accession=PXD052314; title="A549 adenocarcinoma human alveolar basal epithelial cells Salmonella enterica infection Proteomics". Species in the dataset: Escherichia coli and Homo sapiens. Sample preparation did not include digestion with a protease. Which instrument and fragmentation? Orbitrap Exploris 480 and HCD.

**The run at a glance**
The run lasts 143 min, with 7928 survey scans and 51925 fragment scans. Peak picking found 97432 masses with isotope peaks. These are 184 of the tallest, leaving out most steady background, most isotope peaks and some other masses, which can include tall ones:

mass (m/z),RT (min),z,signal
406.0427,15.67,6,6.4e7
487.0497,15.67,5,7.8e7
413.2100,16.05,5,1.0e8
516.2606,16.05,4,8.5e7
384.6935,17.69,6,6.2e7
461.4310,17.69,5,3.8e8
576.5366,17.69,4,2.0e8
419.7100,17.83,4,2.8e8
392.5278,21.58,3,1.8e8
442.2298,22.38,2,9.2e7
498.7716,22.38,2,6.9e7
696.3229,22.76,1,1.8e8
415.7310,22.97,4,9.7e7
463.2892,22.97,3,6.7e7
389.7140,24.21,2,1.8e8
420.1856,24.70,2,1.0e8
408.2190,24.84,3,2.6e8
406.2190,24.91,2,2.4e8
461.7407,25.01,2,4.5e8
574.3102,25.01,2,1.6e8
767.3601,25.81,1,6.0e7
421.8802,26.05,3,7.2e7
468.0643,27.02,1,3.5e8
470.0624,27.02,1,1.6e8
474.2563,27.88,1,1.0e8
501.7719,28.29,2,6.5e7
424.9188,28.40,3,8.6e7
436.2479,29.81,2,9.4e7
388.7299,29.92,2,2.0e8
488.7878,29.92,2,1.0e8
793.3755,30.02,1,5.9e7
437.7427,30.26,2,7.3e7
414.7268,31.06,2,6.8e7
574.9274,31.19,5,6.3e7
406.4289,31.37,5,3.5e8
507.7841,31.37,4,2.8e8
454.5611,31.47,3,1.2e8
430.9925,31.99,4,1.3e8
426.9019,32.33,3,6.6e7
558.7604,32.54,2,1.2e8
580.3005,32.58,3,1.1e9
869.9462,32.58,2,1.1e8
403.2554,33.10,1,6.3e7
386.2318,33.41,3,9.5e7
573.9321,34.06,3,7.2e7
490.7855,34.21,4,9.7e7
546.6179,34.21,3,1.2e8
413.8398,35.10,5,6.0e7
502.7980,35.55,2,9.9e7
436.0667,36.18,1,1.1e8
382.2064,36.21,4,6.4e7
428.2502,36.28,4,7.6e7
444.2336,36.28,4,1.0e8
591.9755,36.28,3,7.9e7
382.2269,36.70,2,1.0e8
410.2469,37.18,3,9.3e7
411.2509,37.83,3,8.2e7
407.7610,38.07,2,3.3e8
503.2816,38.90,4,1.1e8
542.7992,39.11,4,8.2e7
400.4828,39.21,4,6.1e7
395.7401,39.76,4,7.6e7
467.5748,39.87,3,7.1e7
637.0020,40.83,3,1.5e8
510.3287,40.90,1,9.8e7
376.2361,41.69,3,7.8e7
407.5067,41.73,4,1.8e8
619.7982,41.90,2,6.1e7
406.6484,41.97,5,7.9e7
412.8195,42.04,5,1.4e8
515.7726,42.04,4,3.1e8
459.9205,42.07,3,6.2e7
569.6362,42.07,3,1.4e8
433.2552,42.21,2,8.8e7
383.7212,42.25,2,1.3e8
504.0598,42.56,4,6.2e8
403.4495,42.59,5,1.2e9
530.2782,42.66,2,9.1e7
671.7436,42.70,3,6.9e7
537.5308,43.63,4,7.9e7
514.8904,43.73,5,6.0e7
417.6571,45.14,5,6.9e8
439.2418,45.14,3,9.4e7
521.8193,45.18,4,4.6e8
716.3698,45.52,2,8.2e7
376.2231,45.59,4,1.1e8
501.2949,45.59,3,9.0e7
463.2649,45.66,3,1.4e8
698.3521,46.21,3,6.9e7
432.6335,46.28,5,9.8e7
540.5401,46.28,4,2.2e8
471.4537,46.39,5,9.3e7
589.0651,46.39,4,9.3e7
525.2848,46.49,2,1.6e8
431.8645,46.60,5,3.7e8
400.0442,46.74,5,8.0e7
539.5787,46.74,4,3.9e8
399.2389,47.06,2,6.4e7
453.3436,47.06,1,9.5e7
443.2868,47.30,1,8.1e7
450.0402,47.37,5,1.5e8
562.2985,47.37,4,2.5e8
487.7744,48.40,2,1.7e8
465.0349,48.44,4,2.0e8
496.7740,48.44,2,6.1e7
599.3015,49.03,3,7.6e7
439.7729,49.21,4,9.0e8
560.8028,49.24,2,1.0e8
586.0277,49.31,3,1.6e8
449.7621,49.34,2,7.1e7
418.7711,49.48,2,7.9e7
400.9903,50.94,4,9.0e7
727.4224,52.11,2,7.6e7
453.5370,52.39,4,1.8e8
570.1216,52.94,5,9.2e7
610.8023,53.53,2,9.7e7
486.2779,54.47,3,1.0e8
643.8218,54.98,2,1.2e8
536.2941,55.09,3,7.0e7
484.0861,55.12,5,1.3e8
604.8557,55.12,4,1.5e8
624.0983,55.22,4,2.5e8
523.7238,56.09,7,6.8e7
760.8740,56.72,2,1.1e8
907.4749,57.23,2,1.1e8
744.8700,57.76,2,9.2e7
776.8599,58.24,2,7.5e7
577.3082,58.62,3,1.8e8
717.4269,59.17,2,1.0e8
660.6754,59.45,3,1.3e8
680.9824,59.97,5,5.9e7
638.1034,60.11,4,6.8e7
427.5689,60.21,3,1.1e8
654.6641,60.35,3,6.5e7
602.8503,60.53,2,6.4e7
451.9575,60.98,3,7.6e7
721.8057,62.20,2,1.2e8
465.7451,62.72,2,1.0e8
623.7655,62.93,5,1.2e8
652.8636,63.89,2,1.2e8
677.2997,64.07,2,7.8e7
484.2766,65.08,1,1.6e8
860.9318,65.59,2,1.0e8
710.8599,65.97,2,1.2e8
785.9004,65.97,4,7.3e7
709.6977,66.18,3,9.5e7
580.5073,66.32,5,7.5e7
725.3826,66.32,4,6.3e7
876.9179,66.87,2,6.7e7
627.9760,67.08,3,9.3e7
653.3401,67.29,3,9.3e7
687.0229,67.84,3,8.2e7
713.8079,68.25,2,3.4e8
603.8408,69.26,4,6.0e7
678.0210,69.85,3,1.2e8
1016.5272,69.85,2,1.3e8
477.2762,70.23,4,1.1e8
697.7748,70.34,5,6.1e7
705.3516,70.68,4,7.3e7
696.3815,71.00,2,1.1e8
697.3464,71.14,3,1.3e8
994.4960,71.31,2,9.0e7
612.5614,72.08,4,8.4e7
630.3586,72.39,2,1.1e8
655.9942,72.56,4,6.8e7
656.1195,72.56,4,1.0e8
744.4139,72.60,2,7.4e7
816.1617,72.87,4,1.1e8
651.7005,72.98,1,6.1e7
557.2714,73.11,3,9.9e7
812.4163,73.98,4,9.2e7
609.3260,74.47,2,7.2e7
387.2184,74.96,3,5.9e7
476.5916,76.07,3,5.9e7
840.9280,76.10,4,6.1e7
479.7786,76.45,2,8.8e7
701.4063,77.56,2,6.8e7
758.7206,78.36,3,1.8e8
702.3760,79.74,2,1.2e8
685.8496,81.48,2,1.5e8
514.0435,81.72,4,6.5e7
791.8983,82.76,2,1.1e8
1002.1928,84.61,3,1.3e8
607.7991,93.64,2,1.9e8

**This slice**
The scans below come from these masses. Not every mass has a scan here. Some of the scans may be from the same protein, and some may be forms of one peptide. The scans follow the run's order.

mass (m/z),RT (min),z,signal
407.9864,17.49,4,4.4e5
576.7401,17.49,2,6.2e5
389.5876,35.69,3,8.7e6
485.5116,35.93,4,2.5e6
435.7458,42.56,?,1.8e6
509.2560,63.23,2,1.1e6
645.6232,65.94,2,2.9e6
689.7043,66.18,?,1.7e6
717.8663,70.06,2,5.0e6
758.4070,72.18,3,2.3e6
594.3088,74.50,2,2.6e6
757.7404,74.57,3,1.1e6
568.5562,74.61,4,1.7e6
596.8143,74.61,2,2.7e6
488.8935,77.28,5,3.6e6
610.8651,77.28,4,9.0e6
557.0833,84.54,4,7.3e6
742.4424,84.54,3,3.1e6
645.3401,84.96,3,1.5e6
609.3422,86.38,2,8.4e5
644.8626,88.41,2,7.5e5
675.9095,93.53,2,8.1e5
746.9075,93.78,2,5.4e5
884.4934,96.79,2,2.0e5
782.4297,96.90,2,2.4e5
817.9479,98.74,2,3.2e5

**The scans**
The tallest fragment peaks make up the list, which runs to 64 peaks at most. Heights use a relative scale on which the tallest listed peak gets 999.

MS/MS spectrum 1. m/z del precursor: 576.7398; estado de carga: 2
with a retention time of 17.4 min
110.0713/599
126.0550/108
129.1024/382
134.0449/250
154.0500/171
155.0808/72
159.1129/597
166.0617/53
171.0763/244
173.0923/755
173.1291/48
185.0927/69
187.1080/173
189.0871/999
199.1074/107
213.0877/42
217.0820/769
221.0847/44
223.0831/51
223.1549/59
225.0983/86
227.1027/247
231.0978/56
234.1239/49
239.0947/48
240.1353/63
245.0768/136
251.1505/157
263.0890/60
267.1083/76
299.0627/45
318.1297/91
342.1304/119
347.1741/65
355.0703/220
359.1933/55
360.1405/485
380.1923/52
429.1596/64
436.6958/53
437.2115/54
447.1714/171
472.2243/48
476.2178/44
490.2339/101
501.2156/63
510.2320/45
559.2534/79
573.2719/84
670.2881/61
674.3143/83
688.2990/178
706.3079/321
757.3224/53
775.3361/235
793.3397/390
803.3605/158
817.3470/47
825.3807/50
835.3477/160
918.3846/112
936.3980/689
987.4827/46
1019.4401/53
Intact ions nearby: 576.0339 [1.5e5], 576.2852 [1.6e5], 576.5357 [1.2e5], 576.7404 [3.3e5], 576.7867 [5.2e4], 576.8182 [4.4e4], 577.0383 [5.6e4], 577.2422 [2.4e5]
Rank 1: SETEKMSPED [secure]
From: Ubiquitin carboxyl-terminal hydrolase isozyme L1 (UCHL1, P09936)
Peak labels: a2 (189.0871) | b2 (217.0820) | y8 (936.3980) | y3 (360.1405) | b7 (793.3397) | b6 (706.3079) | y1 (134.0449) | internal PE (227.1027) | b7-H2O (775.3361) | b6-H2O (688.2990) | b4 (447.1714) | y7 (835.3477) | y2-H2O (245.0768) | y3-H2O (342.1304) | y8-H2O (918.3846) | internal PE-CO (199.1074) | internal TEKM (490.2339) | b3 (318.1297) | internal SP (185.0927) | internal KMS (347.1741) | b4-H2O (429.1596) | b9-H2O++ (501.2156) | y2 (263.0890) | internal ET (231.0978) | internal TEK (359.1933) | b8-H2O++ (436.6958) | b9 (1019.4401) | y7-H2O (817.3470) | internal EKMS (476.2178) | internal ET-H2O (213.0877)

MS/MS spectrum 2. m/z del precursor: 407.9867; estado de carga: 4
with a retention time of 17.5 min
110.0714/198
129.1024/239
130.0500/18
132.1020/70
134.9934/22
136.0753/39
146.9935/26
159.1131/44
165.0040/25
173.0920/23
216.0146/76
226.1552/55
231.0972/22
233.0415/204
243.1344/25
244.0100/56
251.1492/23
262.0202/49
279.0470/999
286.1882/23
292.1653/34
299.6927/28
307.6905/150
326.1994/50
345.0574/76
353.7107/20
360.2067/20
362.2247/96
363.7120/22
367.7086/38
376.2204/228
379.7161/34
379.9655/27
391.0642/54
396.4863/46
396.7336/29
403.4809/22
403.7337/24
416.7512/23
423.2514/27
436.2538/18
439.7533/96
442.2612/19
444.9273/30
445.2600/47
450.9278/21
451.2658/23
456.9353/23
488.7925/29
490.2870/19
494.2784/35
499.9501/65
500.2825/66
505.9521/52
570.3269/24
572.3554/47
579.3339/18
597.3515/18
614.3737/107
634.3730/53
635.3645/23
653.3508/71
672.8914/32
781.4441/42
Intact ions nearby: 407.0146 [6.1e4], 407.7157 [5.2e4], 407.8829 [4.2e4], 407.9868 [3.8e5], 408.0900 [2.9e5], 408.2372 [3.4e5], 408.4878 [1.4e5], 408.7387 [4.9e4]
Rank 1: RSLTRHPKYKTEL [secure]
From: mRNA decay activator protein ZFP36L1 (ZFP36L1, Q07352) (or a close relative)
Peak labels: b6++ (376.2204) | H immonium (110.0714) | b5++ (307.6905) | b5 (614.3737) | y7++ (439.7533) | y5 (653.3508) | y1 (132.1020) | b12+++ isotope (500.2825) | b12+++ (499.9501) | b10++ (634.3730) | b8+++ (326.1994) | y6 (781.4441) | Y immonium (136.0753) | b6-NH3++ (367.7086) | b8++ (488.7925) | b10+++ (423.2514) | y2-H2O (243.1344) | b9++ (570.3269) | precursor-NH3++++ (403.7337) | b11+++ (456.9353) | b6+++ (251.1492) | precursor-H2O++++ (403.4809) | y4 (490.2870) | b5-NH3 (597.3515)

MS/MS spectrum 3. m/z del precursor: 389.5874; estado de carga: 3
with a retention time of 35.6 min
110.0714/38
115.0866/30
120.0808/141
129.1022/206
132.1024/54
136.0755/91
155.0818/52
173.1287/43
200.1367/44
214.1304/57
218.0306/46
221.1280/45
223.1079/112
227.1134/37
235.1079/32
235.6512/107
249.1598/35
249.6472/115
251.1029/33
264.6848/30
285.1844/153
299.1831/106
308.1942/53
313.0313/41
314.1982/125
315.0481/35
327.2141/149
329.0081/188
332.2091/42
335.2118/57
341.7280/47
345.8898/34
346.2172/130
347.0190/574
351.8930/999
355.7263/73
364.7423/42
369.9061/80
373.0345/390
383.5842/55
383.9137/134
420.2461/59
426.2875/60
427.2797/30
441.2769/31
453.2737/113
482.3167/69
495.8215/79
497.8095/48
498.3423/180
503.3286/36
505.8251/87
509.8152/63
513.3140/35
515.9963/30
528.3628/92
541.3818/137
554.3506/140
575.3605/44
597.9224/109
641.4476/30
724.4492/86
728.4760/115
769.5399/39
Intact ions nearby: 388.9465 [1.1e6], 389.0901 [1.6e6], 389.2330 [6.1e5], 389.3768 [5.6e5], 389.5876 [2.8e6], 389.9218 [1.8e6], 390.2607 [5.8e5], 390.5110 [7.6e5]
Rank 1: RGIVSRPRLL [secure]
From: Uridine 5'-monophosphate synthase (UMPS, P11172)
Peak labels: y4 (498.3423) | b3 (327.2141) | precursor-NH3+++ (383.9137) | b8-NH3++ (453.2737) | y9++ (505.8251) | y6-NH3 (724.4492) | b9-NH3++ (509.8152) | b4 (426.2875) | b6++ (335.2118) | b2 (214.1304) | precursor-H2O+++ (383.5842) | y1 (132.1024) | b5 (513.3140)

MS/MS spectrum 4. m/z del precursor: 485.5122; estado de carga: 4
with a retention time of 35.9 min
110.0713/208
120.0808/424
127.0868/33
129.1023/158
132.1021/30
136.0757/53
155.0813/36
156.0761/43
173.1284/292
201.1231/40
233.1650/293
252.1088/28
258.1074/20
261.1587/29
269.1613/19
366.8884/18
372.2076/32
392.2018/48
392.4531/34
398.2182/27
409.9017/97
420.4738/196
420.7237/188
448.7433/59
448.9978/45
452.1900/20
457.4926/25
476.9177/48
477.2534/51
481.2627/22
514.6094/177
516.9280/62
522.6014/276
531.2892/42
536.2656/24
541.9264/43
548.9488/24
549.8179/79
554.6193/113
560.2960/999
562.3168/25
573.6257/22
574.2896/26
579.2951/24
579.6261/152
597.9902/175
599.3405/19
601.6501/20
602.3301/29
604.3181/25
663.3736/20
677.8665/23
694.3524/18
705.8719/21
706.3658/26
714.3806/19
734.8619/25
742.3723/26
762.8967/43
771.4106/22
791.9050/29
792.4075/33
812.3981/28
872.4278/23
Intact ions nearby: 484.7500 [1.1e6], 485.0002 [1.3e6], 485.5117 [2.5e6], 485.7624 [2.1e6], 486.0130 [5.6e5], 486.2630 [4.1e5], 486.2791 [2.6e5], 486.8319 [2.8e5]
Rank 1: FIHNAEERRALAGARDL [secure]
From: mRNA decay activator protein ZFP36L1 (ZFP36L1, Q07352)
Peak labels: y15+++ (560.2960) | F immonium (120.0808) | a2 (233.1650) | H immonium (110.0713) | y15++++ (420.4738) | y15++++ isotope (420.7237) | y14+++ (514.6094) | y16+++ (597.9902) | y11+++ (409.9017) | y16++++ (448.7433) | y16++++ isotope (448.9978) | y14-NH3++ (762.8967) | y5 (531.2892) | y1 (132.1021) | b2 (261.1587) | y6 (602.3301) | internal HN (252.1088) | b3 (398.2182) | y14++ (771.4106) | y13-NH3++ (705.8719) | internal HNAE (452.1900) | y13++ (714.3806) | y10+++ (366.8884)

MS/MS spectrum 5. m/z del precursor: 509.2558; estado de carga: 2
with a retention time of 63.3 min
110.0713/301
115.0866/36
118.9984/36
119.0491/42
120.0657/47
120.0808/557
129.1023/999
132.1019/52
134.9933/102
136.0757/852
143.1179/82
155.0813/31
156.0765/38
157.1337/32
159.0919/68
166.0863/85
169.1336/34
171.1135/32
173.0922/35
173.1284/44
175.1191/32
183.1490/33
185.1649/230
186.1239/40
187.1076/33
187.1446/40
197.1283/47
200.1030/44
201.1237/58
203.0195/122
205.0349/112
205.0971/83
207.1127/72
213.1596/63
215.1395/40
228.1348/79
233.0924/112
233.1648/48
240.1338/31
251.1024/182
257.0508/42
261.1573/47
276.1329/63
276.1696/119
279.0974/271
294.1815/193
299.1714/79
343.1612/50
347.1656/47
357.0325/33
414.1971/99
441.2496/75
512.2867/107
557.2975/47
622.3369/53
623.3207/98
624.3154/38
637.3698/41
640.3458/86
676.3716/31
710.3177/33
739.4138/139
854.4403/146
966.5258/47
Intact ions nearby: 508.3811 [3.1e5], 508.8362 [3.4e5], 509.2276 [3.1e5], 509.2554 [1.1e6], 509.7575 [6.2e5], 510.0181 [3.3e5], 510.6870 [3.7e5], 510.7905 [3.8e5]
Rank 1: YDVQAFKF [secure]
From: Uridine 5'-monophosphate synthase (UMPS, P11172)
Peak labels: Y immonium (136.0757) | F immonium (120.0808) | b2 (279.0974) | y2 (294.1815) | a2 (251.1024) | y7 (854.4403) | y6 (739.4138) | y2-H2O (276.1696) | y4 (512.2867) | internal DVQA (414.1971) | y5-NH3 (623.3207) | y5 (640.3458) | y1 (166.0863) | internal VQA (299.1714) | y3 (441.2496) | internal DVQ (343.1612)

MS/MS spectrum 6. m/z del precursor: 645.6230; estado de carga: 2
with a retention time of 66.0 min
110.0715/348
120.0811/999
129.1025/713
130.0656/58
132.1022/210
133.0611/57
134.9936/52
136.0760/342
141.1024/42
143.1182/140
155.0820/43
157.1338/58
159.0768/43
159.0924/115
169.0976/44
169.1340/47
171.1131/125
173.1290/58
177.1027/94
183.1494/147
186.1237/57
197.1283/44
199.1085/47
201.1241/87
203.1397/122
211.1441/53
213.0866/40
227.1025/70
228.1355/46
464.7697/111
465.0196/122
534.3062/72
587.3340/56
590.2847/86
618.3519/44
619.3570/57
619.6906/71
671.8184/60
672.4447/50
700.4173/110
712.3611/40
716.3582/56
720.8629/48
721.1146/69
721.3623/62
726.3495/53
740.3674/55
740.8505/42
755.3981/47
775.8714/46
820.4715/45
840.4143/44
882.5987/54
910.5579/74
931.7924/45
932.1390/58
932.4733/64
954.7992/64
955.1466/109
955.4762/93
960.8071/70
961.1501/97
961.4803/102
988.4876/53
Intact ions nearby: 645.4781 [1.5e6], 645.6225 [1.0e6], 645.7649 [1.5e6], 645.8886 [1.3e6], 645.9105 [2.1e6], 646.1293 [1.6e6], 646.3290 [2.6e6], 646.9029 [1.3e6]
Rank 1: unassigned

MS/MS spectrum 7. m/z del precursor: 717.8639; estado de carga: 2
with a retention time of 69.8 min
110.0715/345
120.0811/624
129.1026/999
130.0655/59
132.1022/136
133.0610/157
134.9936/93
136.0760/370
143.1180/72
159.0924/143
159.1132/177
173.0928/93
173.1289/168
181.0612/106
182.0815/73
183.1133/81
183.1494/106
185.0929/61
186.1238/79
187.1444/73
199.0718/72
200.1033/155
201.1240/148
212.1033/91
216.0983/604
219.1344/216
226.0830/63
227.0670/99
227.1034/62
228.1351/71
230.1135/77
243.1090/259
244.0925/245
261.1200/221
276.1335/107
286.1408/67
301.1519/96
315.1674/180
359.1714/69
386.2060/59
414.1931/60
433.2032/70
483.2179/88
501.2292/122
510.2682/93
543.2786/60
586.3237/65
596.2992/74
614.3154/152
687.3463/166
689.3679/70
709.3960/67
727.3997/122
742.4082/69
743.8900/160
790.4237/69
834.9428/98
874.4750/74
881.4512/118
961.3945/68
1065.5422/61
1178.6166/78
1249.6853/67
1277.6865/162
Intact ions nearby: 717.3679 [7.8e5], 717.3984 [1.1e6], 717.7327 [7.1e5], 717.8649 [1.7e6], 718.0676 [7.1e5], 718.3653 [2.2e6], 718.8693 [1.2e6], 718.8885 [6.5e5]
Rank 1: SQVADILFQTAQN [secure]
From: Uridine 5'-monophosphate synthase (UMPS, P11172)
Peak labels: F immonium (120.0811) | b2 (216.0983) | y2-H2O (243.1090) | y2-NH3 (244.0925) | y2 (261.1200) | b3 (315.1674) | y1 (133.0610) | b6 (614.3154) | b5 (501.2292) | b7 (727.3997) | internal QTA (301.1519) | b5-H2O (483.2179) | b6-H2O (596.2992) | b8 (874.4750) | b2-NH3 (199.0718) | y4 (433.2032) | internal VAD (286.1408) | b7-H2O (709.3960) | a6 (586.3237) | b4 (386.2060)

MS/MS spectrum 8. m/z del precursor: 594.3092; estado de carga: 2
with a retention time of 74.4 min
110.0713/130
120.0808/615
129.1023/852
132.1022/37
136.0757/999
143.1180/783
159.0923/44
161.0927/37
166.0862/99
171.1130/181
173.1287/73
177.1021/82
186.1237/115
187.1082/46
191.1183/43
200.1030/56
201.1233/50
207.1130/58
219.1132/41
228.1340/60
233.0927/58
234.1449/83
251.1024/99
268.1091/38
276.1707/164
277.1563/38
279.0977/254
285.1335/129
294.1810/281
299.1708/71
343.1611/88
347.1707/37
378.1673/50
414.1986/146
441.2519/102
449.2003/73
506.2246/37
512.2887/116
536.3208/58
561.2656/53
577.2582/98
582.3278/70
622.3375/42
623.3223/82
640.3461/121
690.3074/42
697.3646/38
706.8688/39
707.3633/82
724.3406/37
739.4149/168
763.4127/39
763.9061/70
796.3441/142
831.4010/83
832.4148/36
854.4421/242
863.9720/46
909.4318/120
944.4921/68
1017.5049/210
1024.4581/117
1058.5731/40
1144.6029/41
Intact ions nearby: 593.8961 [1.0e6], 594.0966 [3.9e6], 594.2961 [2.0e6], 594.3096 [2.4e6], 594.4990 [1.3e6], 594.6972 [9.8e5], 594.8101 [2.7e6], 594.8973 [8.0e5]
Relative to scan 5, this peptide measures about 170.11 Da heavier. Shared peaks include scan 5's y1, y2, y3, y4, y5, y6 and y7. Shifted by that mass: scan 5's b2 to 449.2003 (b4 here).
Rank 1: GLYDVQAFKF [secure]
From: Uridine 5'-monophosphate synthase (UMPS, P11172)
Peak labels: Y immonium (136.0757) | a2 (143.1180) | F immonium (120.0808) | y2 (294.1810) | internal YD (279.0977) | y7 (854.4421) | y8 (1017.5049) | b2 (171.1130) | y6 (739.4149) | y2-H2O (276.1707) | internal DVQA (414.1986) | y5 (640.3461) | y4 (512.2887) | y3 (441.2519) | y1 (166.0862) | internal YD-CO (251.1024) | internal DVQ (343.1611) | y5-NH3 (623.3223) | b4 (449.2003) | internal VQA (299.1708) | internal VQ (228.1340) | internal QA (200.1030) | internal YDV (378.1673) | internal AF-CO (191.1183) | internal AF (219.1132) | y2-NH3 (277.1563) | internal YDVQ (506.2246) | internal QAF (347.1707)

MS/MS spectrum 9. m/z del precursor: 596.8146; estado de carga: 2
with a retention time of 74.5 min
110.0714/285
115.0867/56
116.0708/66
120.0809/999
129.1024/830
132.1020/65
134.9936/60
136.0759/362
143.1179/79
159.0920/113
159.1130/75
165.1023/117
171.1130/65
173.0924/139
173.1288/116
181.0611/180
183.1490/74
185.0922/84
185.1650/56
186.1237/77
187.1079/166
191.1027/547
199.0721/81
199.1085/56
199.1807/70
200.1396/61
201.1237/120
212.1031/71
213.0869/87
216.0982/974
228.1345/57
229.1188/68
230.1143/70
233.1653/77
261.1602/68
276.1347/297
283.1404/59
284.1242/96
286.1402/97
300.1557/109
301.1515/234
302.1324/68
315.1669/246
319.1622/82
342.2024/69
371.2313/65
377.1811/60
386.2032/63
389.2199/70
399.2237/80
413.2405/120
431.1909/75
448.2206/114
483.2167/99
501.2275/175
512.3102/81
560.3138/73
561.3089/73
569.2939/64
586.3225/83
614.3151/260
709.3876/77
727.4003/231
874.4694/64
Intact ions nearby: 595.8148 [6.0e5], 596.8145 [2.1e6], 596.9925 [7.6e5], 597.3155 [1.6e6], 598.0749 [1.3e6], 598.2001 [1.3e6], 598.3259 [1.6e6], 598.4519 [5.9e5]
Compared with scan 7, the neutral mass is about 242.10 Da lighter. The peaks in common include scan 7's b2, b3, b4, b5, b6, b7 and b8. Moved by the same mass: scan 7's y4 to 191.1027 (y2 here).
Rank 1: SQVADILFQTA [secure]
From: Uridine 5'-monophosphate synthase (UMPS, P11172)
Peak labels: F immonium (120.0809) | b2 (216.0982) | y2 (191.1027) | internal FQ (276.1347) | b6 (614.3151) | b3 (315.1669) | y3-H2O (301.1515) | b7 (727.4003) | b5 (501.2275) | y2-H2O (173.0924) | internal ADIL (413.2405) | internal DI-CO (201.1237) | y4-H2O (448.2206) | internal ADI (300.1557) | b5-H2O (483.2167) | internal VAD (286.1402) | a6 (586.3225) | y3 (319.1622) | b2-NH3 (199.0721) | internal VADI (399.2237) | internal VA-CO (143.1179) | internal LF-CO (233.1653) | b7-H2O (709.3876) | y5-H2O (561.3089) | internal QT-H2O (212.1031) | internal QT (230.1143) | internal LFQ (389.2199) | internal DIL (342.2024) | internal LF (261.1602) | internal DI (229.1188) | y3-NH3 (302.1324) | internal VA (171.1130) | b8 (874.4694) | b4 (386.2032) | internal QV-CO (200.1396) | internal FQT (377.1811) | internal QV (228.1345)

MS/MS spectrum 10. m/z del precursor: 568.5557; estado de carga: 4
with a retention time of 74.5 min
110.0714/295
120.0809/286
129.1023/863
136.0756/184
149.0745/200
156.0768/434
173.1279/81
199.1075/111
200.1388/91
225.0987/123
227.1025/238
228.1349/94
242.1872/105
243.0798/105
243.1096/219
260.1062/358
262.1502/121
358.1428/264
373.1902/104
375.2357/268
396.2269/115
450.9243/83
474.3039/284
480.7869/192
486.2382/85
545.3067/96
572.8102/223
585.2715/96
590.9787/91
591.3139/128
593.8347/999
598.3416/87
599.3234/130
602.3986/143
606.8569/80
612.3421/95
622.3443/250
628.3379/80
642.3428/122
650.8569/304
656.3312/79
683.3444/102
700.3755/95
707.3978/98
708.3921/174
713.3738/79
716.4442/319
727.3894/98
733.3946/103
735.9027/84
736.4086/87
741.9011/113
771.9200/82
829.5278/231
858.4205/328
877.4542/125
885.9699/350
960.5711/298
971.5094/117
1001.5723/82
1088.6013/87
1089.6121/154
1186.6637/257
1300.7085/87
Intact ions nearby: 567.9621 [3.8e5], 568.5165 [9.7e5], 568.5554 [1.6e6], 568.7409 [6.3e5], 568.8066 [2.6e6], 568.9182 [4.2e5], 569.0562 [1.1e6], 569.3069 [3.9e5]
Rank 1: MQLKPMEINPEMLNKVLSR [secure]
From: Ubiquitin carboxyl-terminal hydrolase isozyme L1 (UCHL1, P09936)
Peak labels: y10++ (593.8347) | b2 (260.1062) | y15++ (885.9699) | b7 (858.4205) | y6 (716.4442) | y11++ (650.8569) | y8 (960.5711) | y4 (474.3039) | y3 (375.2357) | internal PME (358.1428) | y10 (1186.6637) | internal PE (227.1025) | y7 (829.5278) | y8++ (480.7869) | y9 (1089.6121) | y5 (602.3986) | y15+++ isotope (591.3139) | y15-NH3++ (877.4542) | y11-NH3++ (642.3428) | y2 (262.1502) | b8 (971.5094) | y10+++ (396.2269) | internal PE-CO (199.1075) | b2-NH3 (243.0798) | internal LK (242.1872) | b3 (373.1902) | y12++ (707.3978) | y9++ (545.3067) | internal PMEIN (585.2715) | internal IN (228.1349) | internal IN-CO (200.1388) | y15+++ (590.9787) | y11 (1300.7085) | b5 (598.3416) | internal KPME (486.2382) | y13++ (771.9200) | b11++ (656.3312)

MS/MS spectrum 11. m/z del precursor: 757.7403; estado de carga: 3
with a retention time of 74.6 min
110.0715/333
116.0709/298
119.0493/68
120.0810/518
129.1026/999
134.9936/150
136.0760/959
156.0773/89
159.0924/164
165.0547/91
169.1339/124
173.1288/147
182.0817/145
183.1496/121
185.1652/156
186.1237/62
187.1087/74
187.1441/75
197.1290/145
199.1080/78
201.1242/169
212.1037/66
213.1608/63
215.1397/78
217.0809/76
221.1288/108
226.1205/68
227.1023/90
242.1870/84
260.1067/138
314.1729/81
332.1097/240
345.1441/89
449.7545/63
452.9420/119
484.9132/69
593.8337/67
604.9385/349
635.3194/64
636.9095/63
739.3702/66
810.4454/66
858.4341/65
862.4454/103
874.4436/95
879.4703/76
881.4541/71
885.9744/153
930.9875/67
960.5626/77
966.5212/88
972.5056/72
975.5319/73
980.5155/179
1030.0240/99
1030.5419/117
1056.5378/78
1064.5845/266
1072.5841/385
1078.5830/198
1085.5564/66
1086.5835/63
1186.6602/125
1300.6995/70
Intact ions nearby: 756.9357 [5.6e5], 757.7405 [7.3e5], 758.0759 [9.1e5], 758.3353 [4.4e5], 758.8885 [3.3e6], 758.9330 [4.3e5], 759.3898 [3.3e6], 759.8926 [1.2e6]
Same neutral mass as scan 10, at another charge and at about the same time. The peaks in common include scan 10's b2, b7, y8, y10, y10++, y11 and y15++.
Rank 1: MQLKPMEINPEMLNKVLSR [probable] or VLTGWRPGSGFTNTMRVVPVP [outside chance]
Another sequence also explains some of the peaks.
From: Ubiquitin carboxyl-terminal hydrolase isozyme L1 (UCHL1, P09936)
Peak labels for the leading candidate: y9-NH3 (1072.5841) | y15++ (885.9744) | b2 (260.1067) | y10 (1186.6602) | y8 (960.5626) | y11 (1300.6995) | y10++ (593.8337) | b9 (1085.5564) | b7 (858.4341)

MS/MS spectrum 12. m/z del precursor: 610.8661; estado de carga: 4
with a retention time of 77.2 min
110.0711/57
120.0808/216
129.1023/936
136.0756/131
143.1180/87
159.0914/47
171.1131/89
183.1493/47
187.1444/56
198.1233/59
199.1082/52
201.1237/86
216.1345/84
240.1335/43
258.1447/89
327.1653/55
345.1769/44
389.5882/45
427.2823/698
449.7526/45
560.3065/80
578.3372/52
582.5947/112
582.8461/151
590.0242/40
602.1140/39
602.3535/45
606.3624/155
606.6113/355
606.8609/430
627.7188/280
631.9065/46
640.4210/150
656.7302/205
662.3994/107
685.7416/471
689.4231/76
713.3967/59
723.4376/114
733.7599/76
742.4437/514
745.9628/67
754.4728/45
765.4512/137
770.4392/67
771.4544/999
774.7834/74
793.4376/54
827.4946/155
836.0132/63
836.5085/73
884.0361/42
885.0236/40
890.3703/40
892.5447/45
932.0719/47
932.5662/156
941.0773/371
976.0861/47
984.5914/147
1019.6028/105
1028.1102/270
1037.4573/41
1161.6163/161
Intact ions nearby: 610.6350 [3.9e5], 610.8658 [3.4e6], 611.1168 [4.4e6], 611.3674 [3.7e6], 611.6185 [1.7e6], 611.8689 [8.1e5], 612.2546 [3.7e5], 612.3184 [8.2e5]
Rank 1: KSGLSSPIYIDLRGIVSRPRLL [secure]
From: Uridine 5'-monophosphate synthase (UMPS, P11172)
Peak labels: y21+++ (771.4544) | y11+++ (427.2823) | y20+++ (742.4437) | y18+++ (685.7416) | precursor-NH3++++ isotope (606.8609) | y16++ (941.0773) | precursor-NH3++++ (606.6113) | y16+++ (627.7188) | y18++ (1028.1102) | y17+++ (656.7302) | b11 (1161.6163) | y16-NH3++ (932.5662) | y14-NH3++ (827.4946) | precursor-H2O++++ (606.3624) | y11++ (640.4210) | y17++ (984.5914) | Y immonium (136.0756) | y19+++ (723.4376) | y18-NH3++ (1019.6028) | internal GL (171.1131) | internal SGL (258.1447) | internal GL-CO (143.1180) | internal LS (201.1237) | b2 (216.1345) | b6 (560.3065) | y12-NH3++ (689.4231) | y14++ isotope (836.5085) | b8 (770.4392) | y13-NH3++ (745.9628) | y14++ (836.0132) | b2-H2O (198.1233) | b2-NH3 (199.1082) | y17-NH3++ (976.0861) | y16-H2O++ (932.0719) | y11-NH3++ (631.9065) | y15++ (892.5447) | y13++ (754.4728) | y10+++ (389.5882) | internal SGLS (345.1769) | internal SGL-H2O (240.1335) | y15-NH3++ (884.0361)

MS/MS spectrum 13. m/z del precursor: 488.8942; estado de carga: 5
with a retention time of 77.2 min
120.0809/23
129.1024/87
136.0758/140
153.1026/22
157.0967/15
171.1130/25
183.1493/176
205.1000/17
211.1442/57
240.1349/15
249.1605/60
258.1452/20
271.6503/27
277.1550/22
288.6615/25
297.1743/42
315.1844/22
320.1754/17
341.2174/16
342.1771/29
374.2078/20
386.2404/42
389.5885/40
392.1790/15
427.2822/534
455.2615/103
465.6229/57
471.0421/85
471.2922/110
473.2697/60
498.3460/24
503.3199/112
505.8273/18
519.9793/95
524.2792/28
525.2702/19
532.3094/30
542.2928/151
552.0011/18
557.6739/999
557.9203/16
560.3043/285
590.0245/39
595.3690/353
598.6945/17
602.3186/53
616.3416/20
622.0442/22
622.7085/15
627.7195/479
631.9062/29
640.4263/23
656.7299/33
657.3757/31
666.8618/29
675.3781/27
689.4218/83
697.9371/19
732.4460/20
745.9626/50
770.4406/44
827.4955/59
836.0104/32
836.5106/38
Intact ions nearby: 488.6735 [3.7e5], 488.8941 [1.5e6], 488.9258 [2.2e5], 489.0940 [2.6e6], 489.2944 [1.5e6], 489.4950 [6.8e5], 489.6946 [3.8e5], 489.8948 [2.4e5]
Same neutral mass as scan 12, in a different charge state and at about the same time. Recurring here: scan 12's b6, b8, y10+++, y11++, y11+++, y14++, y16+++ and y17+++.
Rank 1: KSGLSSPIYIDLRGIVSRPRLL [secure]
From: Uridine 5'-monophosphate synthase (UMPS, P11172)
Peak labels: y14+++ (557.6739) | y11+++ (427.2822) | y16+++ (627.7195) | y15+++ (595.3690) | b6 (560.3043) | internal PI-CO (183.1493) | b6-H2O (542.2928) | Y immonium (136.0758) | y13+++ (503.3199) | b5-H2O (455.2615) | y12-NH3++ (689.4218) | b5 (473.2697) | internal IY-CO (249.1605) | y14-NH3++ (827.4955) | internal PI (211.1442) | y12+++ (465.6229) | internal PIYID (602.3186) | y13-NH3++ (745.9626) | b8 (770.4406) | b4 (386.2404) | y10+++ (389.5885) | y14++ isotope (836.5106) | y17+++ (656.7299) | y14++ (836.0104) | a6 (532.3094) | y11-NH3++ (631.9062) | b6-H2O++ (271.6503) | internal GL (171.1130) | y11++ (640.4263) | internal IY (277.1550) | internal SGL (258.1452) | internal PIY (374.2078) | y12++ (697.9371) | y9++ (505.8273) | b7-H2O++ (320.1754) | internal YID (392.1790) | internal SGL-H2O (240.1349)

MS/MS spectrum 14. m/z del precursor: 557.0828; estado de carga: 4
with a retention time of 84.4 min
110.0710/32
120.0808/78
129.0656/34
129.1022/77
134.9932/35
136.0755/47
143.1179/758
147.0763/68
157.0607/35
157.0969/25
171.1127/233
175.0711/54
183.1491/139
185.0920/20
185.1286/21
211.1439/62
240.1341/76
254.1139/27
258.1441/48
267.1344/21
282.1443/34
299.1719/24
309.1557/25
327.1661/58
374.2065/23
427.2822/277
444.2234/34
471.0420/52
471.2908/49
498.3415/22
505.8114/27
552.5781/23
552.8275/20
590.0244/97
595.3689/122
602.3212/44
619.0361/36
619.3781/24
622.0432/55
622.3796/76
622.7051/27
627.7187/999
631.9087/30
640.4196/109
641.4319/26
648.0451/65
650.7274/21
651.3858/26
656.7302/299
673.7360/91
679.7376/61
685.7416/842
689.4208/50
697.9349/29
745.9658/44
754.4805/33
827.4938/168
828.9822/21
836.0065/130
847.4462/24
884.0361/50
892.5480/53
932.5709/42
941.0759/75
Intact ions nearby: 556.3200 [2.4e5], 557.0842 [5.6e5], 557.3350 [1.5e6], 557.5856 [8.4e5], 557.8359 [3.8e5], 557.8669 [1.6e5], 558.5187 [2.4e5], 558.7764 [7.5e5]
Relative to scan 13, this peptide measures about 215.13 Da lighter. The peaks in common include scan 13's y11++, y11+++, y12++, y14++, y15+++, y16+++ and y17+++. Moved by the same mass: that scan's b4 to 171.1127 (b2 here), b5 to 258.1441 (b3 here).
Rank 1: GLSSPIYIDLRGIVSRPRLL [probable]
From: Uridine 5'-monophosphate synthase (UMPS, P11172)
Peak labels: y16+++ (627.7187) | y18+++ (685.7416) | a2 (143.1179) | y17+++ (656.7302) | y11+++ (427.2822) | b2 (171.1127) | y14-NH3++ (827.4938) | internal PI-CO (183.1491) | y14++ (836.0065) | y15+++ (595.3689) | y11++ (640.4196) | b3-H2O (240.1341) | y16++ (941.0759) | internal SS-CO (147.0763) | internal PI (211.1439) | b4-H2O (327.1661) | internal SS (175.0711) | y15++ (892.5480) | y12-NH3++ (689.4208) | y15-NH3++ (884.0361) | b3 (258.1441) | Y immonium (136.0755) | internal PIYID (602.3212) | y13-NH3++ (745.9658) | y16-NH3++ (932.5709) | internal SS-H2O (157.0607) | y13++ (754.4805) | y11-NH3++ (631.9087) | y12++ (697.9349) | internal SP-CO (157.0969) | precursor-H2O++++ (552.5781) | internal PIY (374.2065) | y4 (498.3415) | internal SP (185.0920) | precursor-NH3++++ (552.8275)

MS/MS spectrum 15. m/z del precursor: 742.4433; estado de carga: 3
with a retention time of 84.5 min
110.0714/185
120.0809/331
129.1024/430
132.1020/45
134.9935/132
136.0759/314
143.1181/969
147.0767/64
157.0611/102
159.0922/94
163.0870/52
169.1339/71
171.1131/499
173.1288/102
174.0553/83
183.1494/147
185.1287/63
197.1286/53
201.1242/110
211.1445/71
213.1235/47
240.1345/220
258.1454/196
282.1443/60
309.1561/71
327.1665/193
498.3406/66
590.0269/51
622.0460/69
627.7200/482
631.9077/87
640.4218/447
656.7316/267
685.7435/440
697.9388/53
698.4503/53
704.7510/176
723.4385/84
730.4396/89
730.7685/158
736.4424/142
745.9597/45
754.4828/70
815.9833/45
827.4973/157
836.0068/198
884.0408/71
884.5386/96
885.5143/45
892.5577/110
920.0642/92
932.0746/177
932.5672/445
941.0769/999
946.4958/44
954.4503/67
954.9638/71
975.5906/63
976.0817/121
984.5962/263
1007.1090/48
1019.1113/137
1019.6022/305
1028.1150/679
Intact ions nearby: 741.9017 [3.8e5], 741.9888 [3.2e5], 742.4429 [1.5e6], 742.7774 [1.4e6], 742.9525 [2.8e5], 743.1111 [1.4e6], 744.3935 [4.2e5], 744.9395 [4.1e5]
Same neutral mass as scan 14, in a different charge state and at about the same time. The peaks in common include that scan's y11++, y12++, y13++, y14++, y15++, y16++, y17+++ and y18+++.
Rank 1: GLSSPIYIDLRGIVSRPRLL [secure]
From: Uridine 5'-monophosphate synthase (UMPS, P11172)
Peak labels: y16++ (941.0769) | a2 (143.1181) | y18++ (1028.1150) | b2 (171.1131) | y11++ (640.4218) | y16-NH3++ (932.5672) | y18+++ (685.7435) | Y immonium (136.0759) | y18-NH3++ (1019.6022) | y17+++ (656.7316) | y17++ (984.5962) | b3-H2O (240.1345) | y14++ (836.0068) | b3 (258.1454) | b4-H2O (327.1665) | y16-H2O++ (932.0746) | y14-NH3++ (827.4973) | internal PI-CO (183.1494) | precursor-H2O+++ (736.4424) | y18-H2O++ (1019.1113) | y17-NH3++ (976.0817) | y15++ (892.5577) | internal LS (201.1242) | internal LS-CO (173.1288) | y15-NH3++ isotope (884.5386) | y11-NH3++ (631.9077) | y19+++ (723.4385) | y15-NH3++ (884.0408) | internal PI (211.1445) | y13++ (754.4828) | y4 (498.3406) | y17-H2O++ (975.5906) | y12++ (697.9388) | y1 (132.1020) | y13-NH3++ (745.9597) | b9 (946.4958)

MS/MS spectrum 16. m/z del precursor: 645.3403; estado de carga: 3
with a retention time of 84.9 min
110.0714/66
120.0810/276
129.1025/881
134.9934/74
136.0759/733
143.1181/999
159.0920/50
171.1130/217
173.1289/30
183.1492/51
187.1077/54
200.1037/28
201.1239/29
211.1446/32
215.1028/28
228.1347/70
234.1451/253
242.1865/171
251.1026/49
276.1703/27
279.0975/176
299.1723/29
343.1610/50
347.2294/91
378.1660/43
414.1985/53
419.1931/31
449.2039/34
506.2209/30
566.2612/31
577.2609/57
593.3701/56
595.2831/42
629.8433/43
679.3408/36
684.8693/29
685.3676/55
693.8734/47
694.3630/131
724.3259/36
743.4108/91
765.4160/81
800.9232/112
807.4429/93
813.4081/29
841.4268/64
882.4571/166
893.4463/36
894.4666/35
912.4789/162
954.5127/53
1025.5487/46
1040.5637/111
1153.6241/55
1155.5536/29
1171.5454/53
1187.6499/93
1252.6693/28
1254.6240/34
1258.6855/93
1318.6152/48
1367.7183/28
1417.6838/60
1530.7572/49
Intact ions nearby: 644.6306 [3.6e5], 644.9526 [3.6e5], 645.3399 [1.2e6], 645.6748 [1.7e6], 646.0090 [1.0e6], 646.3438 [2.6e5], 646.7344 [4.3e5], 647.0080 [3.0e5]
Relative to scan 8, the neutral mass is about 746.40 Da heavier. Shared peaks include that scan's b2 and b4. Moved by the same mass: scan 8's y1 to 912.4789 (y8 here), y3 to 1187.6499 (y10 here), y4 to 1258.6855 (y11 here).
Rank 1: GLYDVQAFKFGDFVLKS [secure]
From: Uridine 5'-monophosphate synthase (UMPS, P11172)
Peak labels: a2 (143.1181) | Y immonium (136.0759) | F immonium (120.0810) | y2 (234.1451) | b2 (171.1130) | internal YD (279.0975) | internal LK (242.1865) | y15++ (882.4571) | y8 (912.4789) | y14++ (800.9232) | y11 (1258.6855) | y10 (1187.6499) | y3 (347.2294) | y13++ (743.4108) | y7 (765.4160) | internal VQ (228.1347) | y5 (593.3701) | y12-NH3++ (685.3676) | internal DV-CO (187.1077) | internal DVQA (414.1985) | internal DVQ (343.1610) | internal YD-CO (251.1026) | y12++ (693.8734) | internal YDV (378.1660) | y11++ (629.8433) | y8-H2O (894.4666) | b4 (449.2039) | internal GDFV (419.1931) | internal VQA (299.1723) | y12-H2O++ (684.8693) | internal DV (215.1028) | internal QA (200.1037) | internal FK (276.1703)

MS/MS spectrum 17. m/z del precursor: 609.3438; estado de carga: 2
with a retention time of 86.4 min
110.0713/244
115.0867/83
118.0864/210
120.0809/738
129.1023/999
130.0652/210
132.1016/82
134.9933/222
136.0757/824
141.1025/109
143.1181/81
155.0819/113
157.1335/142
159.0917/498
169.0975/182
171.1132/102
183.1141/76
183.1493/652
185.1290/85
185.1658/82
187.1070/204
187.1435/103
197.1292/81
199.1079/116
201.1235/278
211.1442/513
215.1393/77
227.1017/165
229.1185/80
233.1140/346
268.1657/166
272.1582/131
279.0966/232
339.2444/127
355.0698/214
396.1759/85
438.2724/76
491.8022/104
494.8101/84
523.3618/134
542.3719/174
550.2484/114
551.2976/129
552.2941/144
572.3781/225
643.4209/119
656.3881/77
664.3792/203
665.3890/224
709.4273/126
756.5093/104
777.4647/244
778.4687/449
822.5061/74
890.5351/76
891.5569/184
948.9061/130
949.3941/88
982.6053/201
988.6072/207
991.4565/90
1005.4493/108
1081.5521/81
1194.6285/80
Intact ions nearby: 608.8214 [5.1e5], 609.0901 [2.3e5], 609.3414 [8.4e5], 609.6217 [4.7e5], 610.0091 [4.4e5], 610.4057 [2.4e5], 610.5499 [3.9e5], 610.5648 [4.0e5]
Rank 1: ALGPLVTGLYDV [favoured]
From: Uridine 5'-monophosphate synthase (UMPS, P11172), if the peptide is right
Peak labels: Y immonium (136.0757) | y2 (233.1140) | y1 (118.0864) | a2 (157.1335) | b8 (709.4273) | y3 (396.1759) | b2 (185.1290) | b9 (822.5061)

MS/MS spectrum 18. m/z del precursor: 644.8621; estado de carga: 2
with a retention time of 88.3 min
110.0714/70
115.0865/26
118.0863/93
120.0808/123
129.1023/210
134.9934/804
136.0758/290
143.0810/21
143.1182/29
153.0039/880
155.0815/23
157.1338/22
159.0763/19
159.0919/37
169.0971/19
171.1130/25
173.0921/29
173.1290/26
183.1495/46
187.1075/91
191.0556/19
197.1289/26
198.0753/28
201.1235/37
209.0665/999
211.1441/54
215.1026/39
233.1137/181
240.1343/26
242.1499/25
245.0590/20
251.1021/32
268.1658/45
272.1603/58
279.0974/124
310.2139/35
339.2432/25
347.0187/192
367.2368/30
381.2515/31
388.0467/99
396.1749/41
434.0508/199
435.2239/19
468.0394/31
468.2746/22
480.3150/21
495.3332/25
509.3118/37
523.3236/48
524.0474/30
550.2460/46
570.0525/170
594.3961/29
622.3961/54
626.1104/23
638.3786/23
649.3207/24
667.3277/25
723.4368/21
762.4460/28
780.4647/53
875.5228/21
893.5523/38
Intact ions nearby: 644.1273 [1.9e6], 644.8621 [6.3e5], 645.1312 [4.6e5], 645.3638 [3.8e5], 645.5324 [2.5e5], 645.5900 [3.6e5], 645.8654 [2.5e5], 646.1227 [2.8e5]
Rank 1: AALGPLVTGLYDV [secure]
From: Uridine 5'-monophosphate synthase (UMPS, P11172)
Peak labels: Y immonium (136.0758) | y2 (233.1137) | y1 (118.0863) | b7 (622.3961) | b9 (780.4647) | b6 (523.3236) | y3 (396.1749) | y2-H2O (215.1026) | b10 (893.5523) | a7 (594.3961) | b9-H2O (762.4460) | a2 (115.0865) | y6 (667.3277) | y6-H2O (649.3207) | b10-H2O (875.5228) | b8 (723.4368) | b2 (143.0810)

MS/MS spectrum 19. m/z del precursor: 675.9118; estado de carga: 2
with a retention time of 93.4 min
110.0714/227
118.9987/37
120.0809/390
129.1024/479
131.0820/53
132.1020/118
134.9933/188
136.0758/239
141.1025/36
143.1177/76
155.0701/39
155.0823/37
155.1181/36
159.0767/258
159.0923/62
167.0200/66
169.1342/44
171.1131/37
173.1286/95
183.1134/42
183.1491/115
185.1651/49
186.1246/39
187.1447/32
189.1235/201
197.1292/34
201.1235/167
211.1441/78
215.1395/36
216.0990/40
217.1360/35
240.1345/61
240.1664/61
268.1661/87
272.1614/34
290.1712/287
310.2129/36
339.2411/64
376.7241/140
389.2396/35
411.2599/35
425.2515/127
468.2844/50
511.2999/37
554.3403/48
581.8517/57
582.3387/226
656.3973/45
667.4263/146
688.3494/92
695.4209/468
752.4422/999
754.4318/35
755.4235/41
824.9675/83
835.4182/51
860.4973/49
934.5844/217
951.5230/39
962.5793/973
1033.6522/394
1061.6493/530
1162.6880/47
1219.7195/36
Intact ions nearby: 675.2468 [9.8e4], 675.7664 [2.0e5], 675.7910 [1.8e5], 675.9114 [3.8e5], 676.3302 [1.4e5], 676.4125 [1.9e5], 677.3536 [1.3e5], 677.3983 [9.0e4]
Rank 1: (ac)-AVARAALGPLVTGL [secure]
From: Uridine 5'-monophosphate synthase (UMPS, P11172)
Peak labels: b8 (752.4422) | b10 (962.5793) | b11 (1061.6493) | b7 (695.4209) | a11 (1033.6522) | y3 (290.1712) | internal TG (159.0767) | b6 (582.3387) | a10 (934.5844) | y2 (189.1235) | internal VT (201.1235) | a7 (667.4263) | b8++ (376.7241) | b9++ (425.2515) | y1 (132.1020) | internal PL-CO (183.1491) | internal VT-CO (173.1286) | internal LGP (268.1661) | internal PL (211.1441) | b12++ (581.8517) | internal TG-CO (131.0820) | internal PLVTG (468.2844) | a6 (554.3403) | b12 (1162.6880) | y7 (656.3973) | internal VT-H2O (183.1134) | b5 (511.2999) | y2-H2O (171.1131) | internal GP (155.0823) | internal PLV (310.2129) | b13 (1219.7195) | internal PLVT (411.2599) | y4 (389.2396) | y3-H2O (272.1614)

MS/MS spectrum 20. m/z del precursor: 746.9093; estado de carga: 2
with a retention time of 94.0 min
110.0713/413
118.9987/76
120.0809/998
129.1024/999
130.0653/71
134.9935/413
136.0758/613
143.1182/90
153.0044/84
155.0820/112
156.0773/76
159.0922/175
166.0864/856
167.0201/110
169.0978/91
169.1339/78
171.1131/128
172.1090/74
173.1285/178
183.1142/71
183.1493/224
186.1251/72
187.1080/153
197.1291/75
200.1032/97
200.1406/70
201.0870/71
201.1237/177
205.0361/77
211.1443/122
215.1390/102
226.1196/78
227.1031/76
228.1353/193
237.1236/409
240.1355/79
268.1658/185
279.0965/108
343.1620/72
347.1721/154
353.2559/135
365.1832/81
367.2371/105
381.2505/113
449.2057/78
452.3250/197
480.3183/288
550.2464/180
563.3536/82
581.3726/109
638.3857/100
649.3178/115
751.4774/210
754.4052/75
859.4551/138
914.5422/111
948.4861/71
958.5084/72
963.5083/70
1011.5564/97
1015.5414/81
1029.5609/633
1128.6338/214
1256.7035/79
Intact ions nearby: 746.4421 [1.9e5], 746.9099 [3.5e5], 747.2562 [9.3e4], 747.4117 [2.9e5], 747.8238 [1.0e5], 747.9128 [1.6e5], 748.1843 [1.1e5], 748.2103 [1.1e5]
Rank 1: LGPLVTGLYDVQAF [secure]
From: Uridine 5'-monophosphate synthase (UMPS, P11172)
Peak labels: F immonium (120.0809) | y1 (166.0864) | b10 (1029.5609) | Y immonium (136.0758) | y2 (237.1236) | b5 (480.3183) | internal PL-CO (183.1493) | b11 (1128.6338) | b8 (751.4774) | a5 (452.3250) | internal VQ (228.1353) | b3 (268.1658) | internal VT-CO (173.1285) | internal VT (201.1237) | y3-H2O (347.1721) | a4 (353.2559) | b2 (171.1131) | internal PL (211.1443) | b4 (381.2505) | internal GP (155.0820) | b9 (914.5422) | b6 (581.3726) | internal YD (279.0965) | internal GPLV (367.2371) | b7 (638.3857) | b10-H2O (1011.5564) | internal QA (200.1032) | a2 (143.1182) | b6-H2O (563.3536) | y3 (365.1832) | b12 (1256.7035) | internal GLYD (449.2057) | internal QA-CO (172.1090) | internal DVQ (343.1620) | internal VT-H2O (183.1142) | internal VQ-CO (200.1406)

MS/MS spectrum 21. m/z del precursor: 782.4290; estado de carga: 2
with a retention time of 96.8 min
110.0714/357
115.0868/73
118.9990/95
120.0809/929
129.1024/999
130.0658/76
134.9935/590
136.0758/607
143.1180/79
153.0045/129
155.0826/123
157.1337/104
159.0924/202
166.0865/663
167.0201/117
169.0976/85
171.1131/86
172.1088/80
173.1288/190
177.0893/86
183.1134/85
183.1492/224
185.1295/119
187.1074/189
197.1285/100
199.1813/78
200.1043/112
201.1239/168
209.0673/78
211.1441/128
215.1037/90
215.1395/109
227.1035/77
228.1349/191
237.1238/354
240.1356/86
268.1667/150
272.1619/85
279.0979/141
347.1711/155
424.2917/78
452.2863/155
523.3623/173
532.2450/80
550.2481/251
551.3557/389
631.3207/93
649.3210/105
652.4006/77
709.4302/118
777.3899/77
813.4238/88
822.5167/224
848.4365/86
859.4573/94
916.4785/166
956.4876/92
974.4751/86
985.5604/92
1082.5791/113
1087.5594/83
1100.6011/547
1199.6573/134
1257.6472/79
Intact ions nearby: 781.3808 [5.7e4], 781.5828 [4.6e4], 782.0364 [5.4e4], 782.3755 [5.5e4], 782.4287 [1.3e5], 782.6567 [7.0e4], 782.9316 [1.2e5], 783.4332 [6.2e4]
Against scan 20, the neutral mass is about 71.04 Da heavier. Shared peaks include that scan's y1 and y2. Moved by the same mass: scan 20's b4 to 452.2863 (b5 here), b5 to 551.3557 (b6 here), b6 to 652.4006 (b7 here), b7 to 709.4302 (b8 here), b8 to 822.5167 (b9 here).
Rank 1: ALGPLVTGLYDVQAF [probable]
From: Uridine 5'-monophosphate synthase (UMPS, P11172)
Peak labels: F immonium (120.0809) | y1 (166.0865) | Y immonium (136.0758) | b11 (1100.6011) | b6 (551.3557) | y2 (237.1238) | b9 (822.5167) | a6 (523.3623) | b5 (452.2863) | y3-H2O (347.1711) | internal LGP (268.1667) | b12 (1199.6573) | b2 (185.1295) | b8 (709.4302) | b11-H2O (1082.5791) | a2 (157.1337) | b10 (985.5604) | internal TGL (272.1619) | a5 (424.2917) | b7 (652.4006)

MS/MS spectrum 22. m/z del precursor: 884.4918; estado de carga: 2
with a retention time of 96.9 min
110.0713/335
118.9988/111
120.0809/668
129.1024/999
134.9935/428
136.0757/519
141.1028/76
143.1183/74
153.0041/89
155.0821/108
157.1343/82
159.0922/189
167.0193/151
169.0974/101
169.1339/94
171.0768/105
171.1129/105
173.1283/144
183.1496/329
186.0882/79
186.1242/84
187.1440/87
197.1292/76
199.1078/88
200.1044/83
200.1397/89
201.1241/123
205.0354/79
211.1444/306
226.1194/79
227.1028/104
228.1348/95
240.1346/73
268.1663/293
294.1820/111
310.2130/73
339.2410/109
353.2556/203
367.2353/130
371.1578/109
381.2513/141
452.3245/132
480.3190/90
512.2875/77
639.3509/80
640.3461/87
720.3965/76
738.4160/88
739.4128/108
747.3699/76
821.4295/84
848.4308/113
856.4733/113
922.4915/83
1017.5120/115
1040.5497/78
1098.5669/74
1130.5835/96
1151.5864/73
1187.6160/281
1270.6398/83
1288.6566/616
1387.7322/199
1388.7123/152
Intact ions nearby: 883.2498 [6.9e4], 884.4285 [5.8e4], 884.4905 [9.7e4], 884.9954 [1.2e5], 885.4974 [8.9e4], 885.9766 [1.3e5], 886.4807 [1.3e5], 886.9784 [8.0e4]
Against scan 20, the neutral mass is about 275.16 Da heavier. The peaks in common include that scan's b2, b3, b4 and b5. Moved by the same mass: scan 20's y2 to 512.2875 (y4 here), y3 to 640.3461 (y5 here).
Rank 1: LGPLVTGLYDVQAFKF [secure]
From: Uridine 5'-monophosphate synthase (UMPS, P11172)
Peak labels: F immonium (120.0809) | y11 (1288.6566) | Y immonium (136.0757) | b3 (268.1663) | y10 (1187.6160) | a4 (353.2556) | y12 (1387.7322) | b4 (381.2513) | a5 (452.3245) | internal GPLV (367.2353) | y8 (1017.5120) | y2 (294.1820) | y6 (739.4128) | b2 (171.1129) | y9 (1130.5835) | b5 (480.3190) | y5 (640.3461) | y11-H2O (1270.6398) | y4 (512.2875) | a2 (143.1183) | internal PLV (310.2130)

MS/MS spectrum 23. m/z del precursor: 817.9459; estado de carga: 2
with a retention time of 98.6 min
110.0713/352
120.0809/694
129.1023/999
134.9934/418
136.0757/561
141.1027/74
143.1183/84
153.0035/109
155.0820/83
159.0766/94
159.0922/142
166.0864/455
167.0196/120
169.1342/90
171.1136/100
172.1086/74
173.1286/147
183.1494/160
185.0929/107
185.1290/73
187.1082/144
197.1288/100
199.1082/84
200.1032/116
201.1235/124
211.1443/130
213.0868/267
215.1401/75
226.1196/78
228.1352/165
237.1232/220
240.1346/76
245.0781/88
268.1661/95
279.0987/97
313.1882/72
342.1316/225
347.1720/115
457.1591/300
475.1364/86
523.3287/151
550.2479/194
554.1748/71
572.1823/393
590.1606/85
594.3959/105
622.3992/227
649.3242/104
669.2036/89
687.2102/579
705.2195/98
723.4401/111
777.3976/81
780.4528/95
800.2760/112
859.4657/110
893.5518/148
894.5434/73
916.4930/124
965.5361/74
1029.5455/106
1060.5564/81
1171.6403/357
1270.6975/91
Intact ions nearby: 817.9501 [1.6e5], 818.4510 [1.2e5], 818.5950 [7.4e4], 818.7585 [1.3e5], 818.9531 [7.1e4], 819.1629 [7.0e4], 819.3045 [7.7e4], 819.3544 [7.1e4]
Relative to scan 21, the neutral mass is about 71.03 Da heavier. Recurring here: scan 21's y1 and y2. Shifted by that mass: that scan's b5 to 523.3287 (b6 here), b6 to 622.3992 (b7 here), b7 to 723.4401 (b8 here), b8 to 780.4528 (b9 here), b9 to 893.5518 (b10 here).
Rank 1: AALGPLVTGLYDVQAF [secure]
From: Uridine 5'-monophosphate synthase (UMPS, P11172)
Peak labels: F immonium (120.0809) | Y immonium (136.0757) | y1 (166.0864) | b12 (1171.6403) | b7 (622.3992) | y2 (237.1232) | b6 (523.3287) | b10 (893.5518) | y3-H2O (347.1720) | b8 (723.4401) | a7 (594.3959) | internal LGP (268.1661) | b9 (780.4528) | b13 (1270.6975) | b4 (313.1882)

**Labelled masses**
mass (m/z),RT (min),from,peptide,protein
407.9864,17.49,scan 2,RSLTRHPKYKTEL,ZFP36L1 (or a close relative)
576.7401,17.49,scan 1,SETEKMSPED,UCHL1
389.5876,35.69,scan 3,RGIVSRPRLL,UMPS
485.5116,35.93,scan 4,FIHNAEERRALAGARDL,ZFP36L1
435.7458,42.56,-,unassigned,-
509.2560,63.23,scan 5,YDVQAFKF,UMPS
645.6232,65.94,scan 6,unassigned,-
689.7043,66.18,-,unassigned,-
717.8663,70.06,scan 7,SQVADILFQTAQN,UMPS
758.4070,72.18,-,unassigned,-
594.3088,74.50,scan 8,GLYDVQAFKF,UMPS
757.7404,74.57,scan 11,MQLKPMEINPEMLNKVLSR,UCHL1
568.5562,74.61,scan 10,MQLKPMEINPEMLNKVLSR,UCHL1
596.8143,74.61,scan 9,SQVADILFQTA,UMPS
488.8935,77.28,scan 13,KSGLSSPIYIDLRGIVSRPRLL,UMPS
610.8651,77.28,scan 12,KSGLSSPIYIDLRGIVSRPRLL,UMPS
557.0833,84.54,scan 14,GLSSPIYIDLRGIVSRPRLL,UMPS
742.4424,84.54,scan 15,GLSSPIYIDLRGIVSRPRLL,UMPS
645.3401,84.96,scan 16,GLYDVQAFKFGDFVLKS,UMPS
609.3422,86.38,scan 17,ALGPLVTGLYDV (uncertain),"UMPS, if the peptide is right"
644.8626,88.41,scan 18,AALGPLVTGLYDV,UMPS
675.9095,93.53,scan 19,(ac)-AVARAALGPLVTGL,UMPS
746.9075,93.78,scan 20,LGPLVTGLYDVQAF,UMPS
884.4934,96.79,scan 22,LGPLVTGLYDVQAFKF,UMPS
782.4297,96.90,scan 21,ALGPLVTGLYDVQAF,UMPS
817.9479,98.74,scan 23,AALGPLVTGLYDVQAF,UMPS

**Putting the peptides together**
- Scans 1, 10 and 11: 2 peptides of Ubiquitin carboxyl-terminal hydrolase isozyme L1 (UCHL1, P09936). These scans cover residues 1-19 and 119-128 of its 223 residues.
- Scans 2 and 4: 2 peptides of mRNA decay activator protein ZFP36L1 (ZFP36L1, Q07352). These scans cover residues 145-157 and 175-191 of its 338 residues. 1 of the peptides could also come from a close relative.
- Scans 3, 5, 7, 8, 9, 12, 13, 14, 15, 16, 18, 19, 20, 21, 22 and 23: 14 peptides of Uridine 5'-monophosphate synthase (UMPS, P11172). These scans cover residues 2-63 of its 480 residues. Scan 17 may belong here too.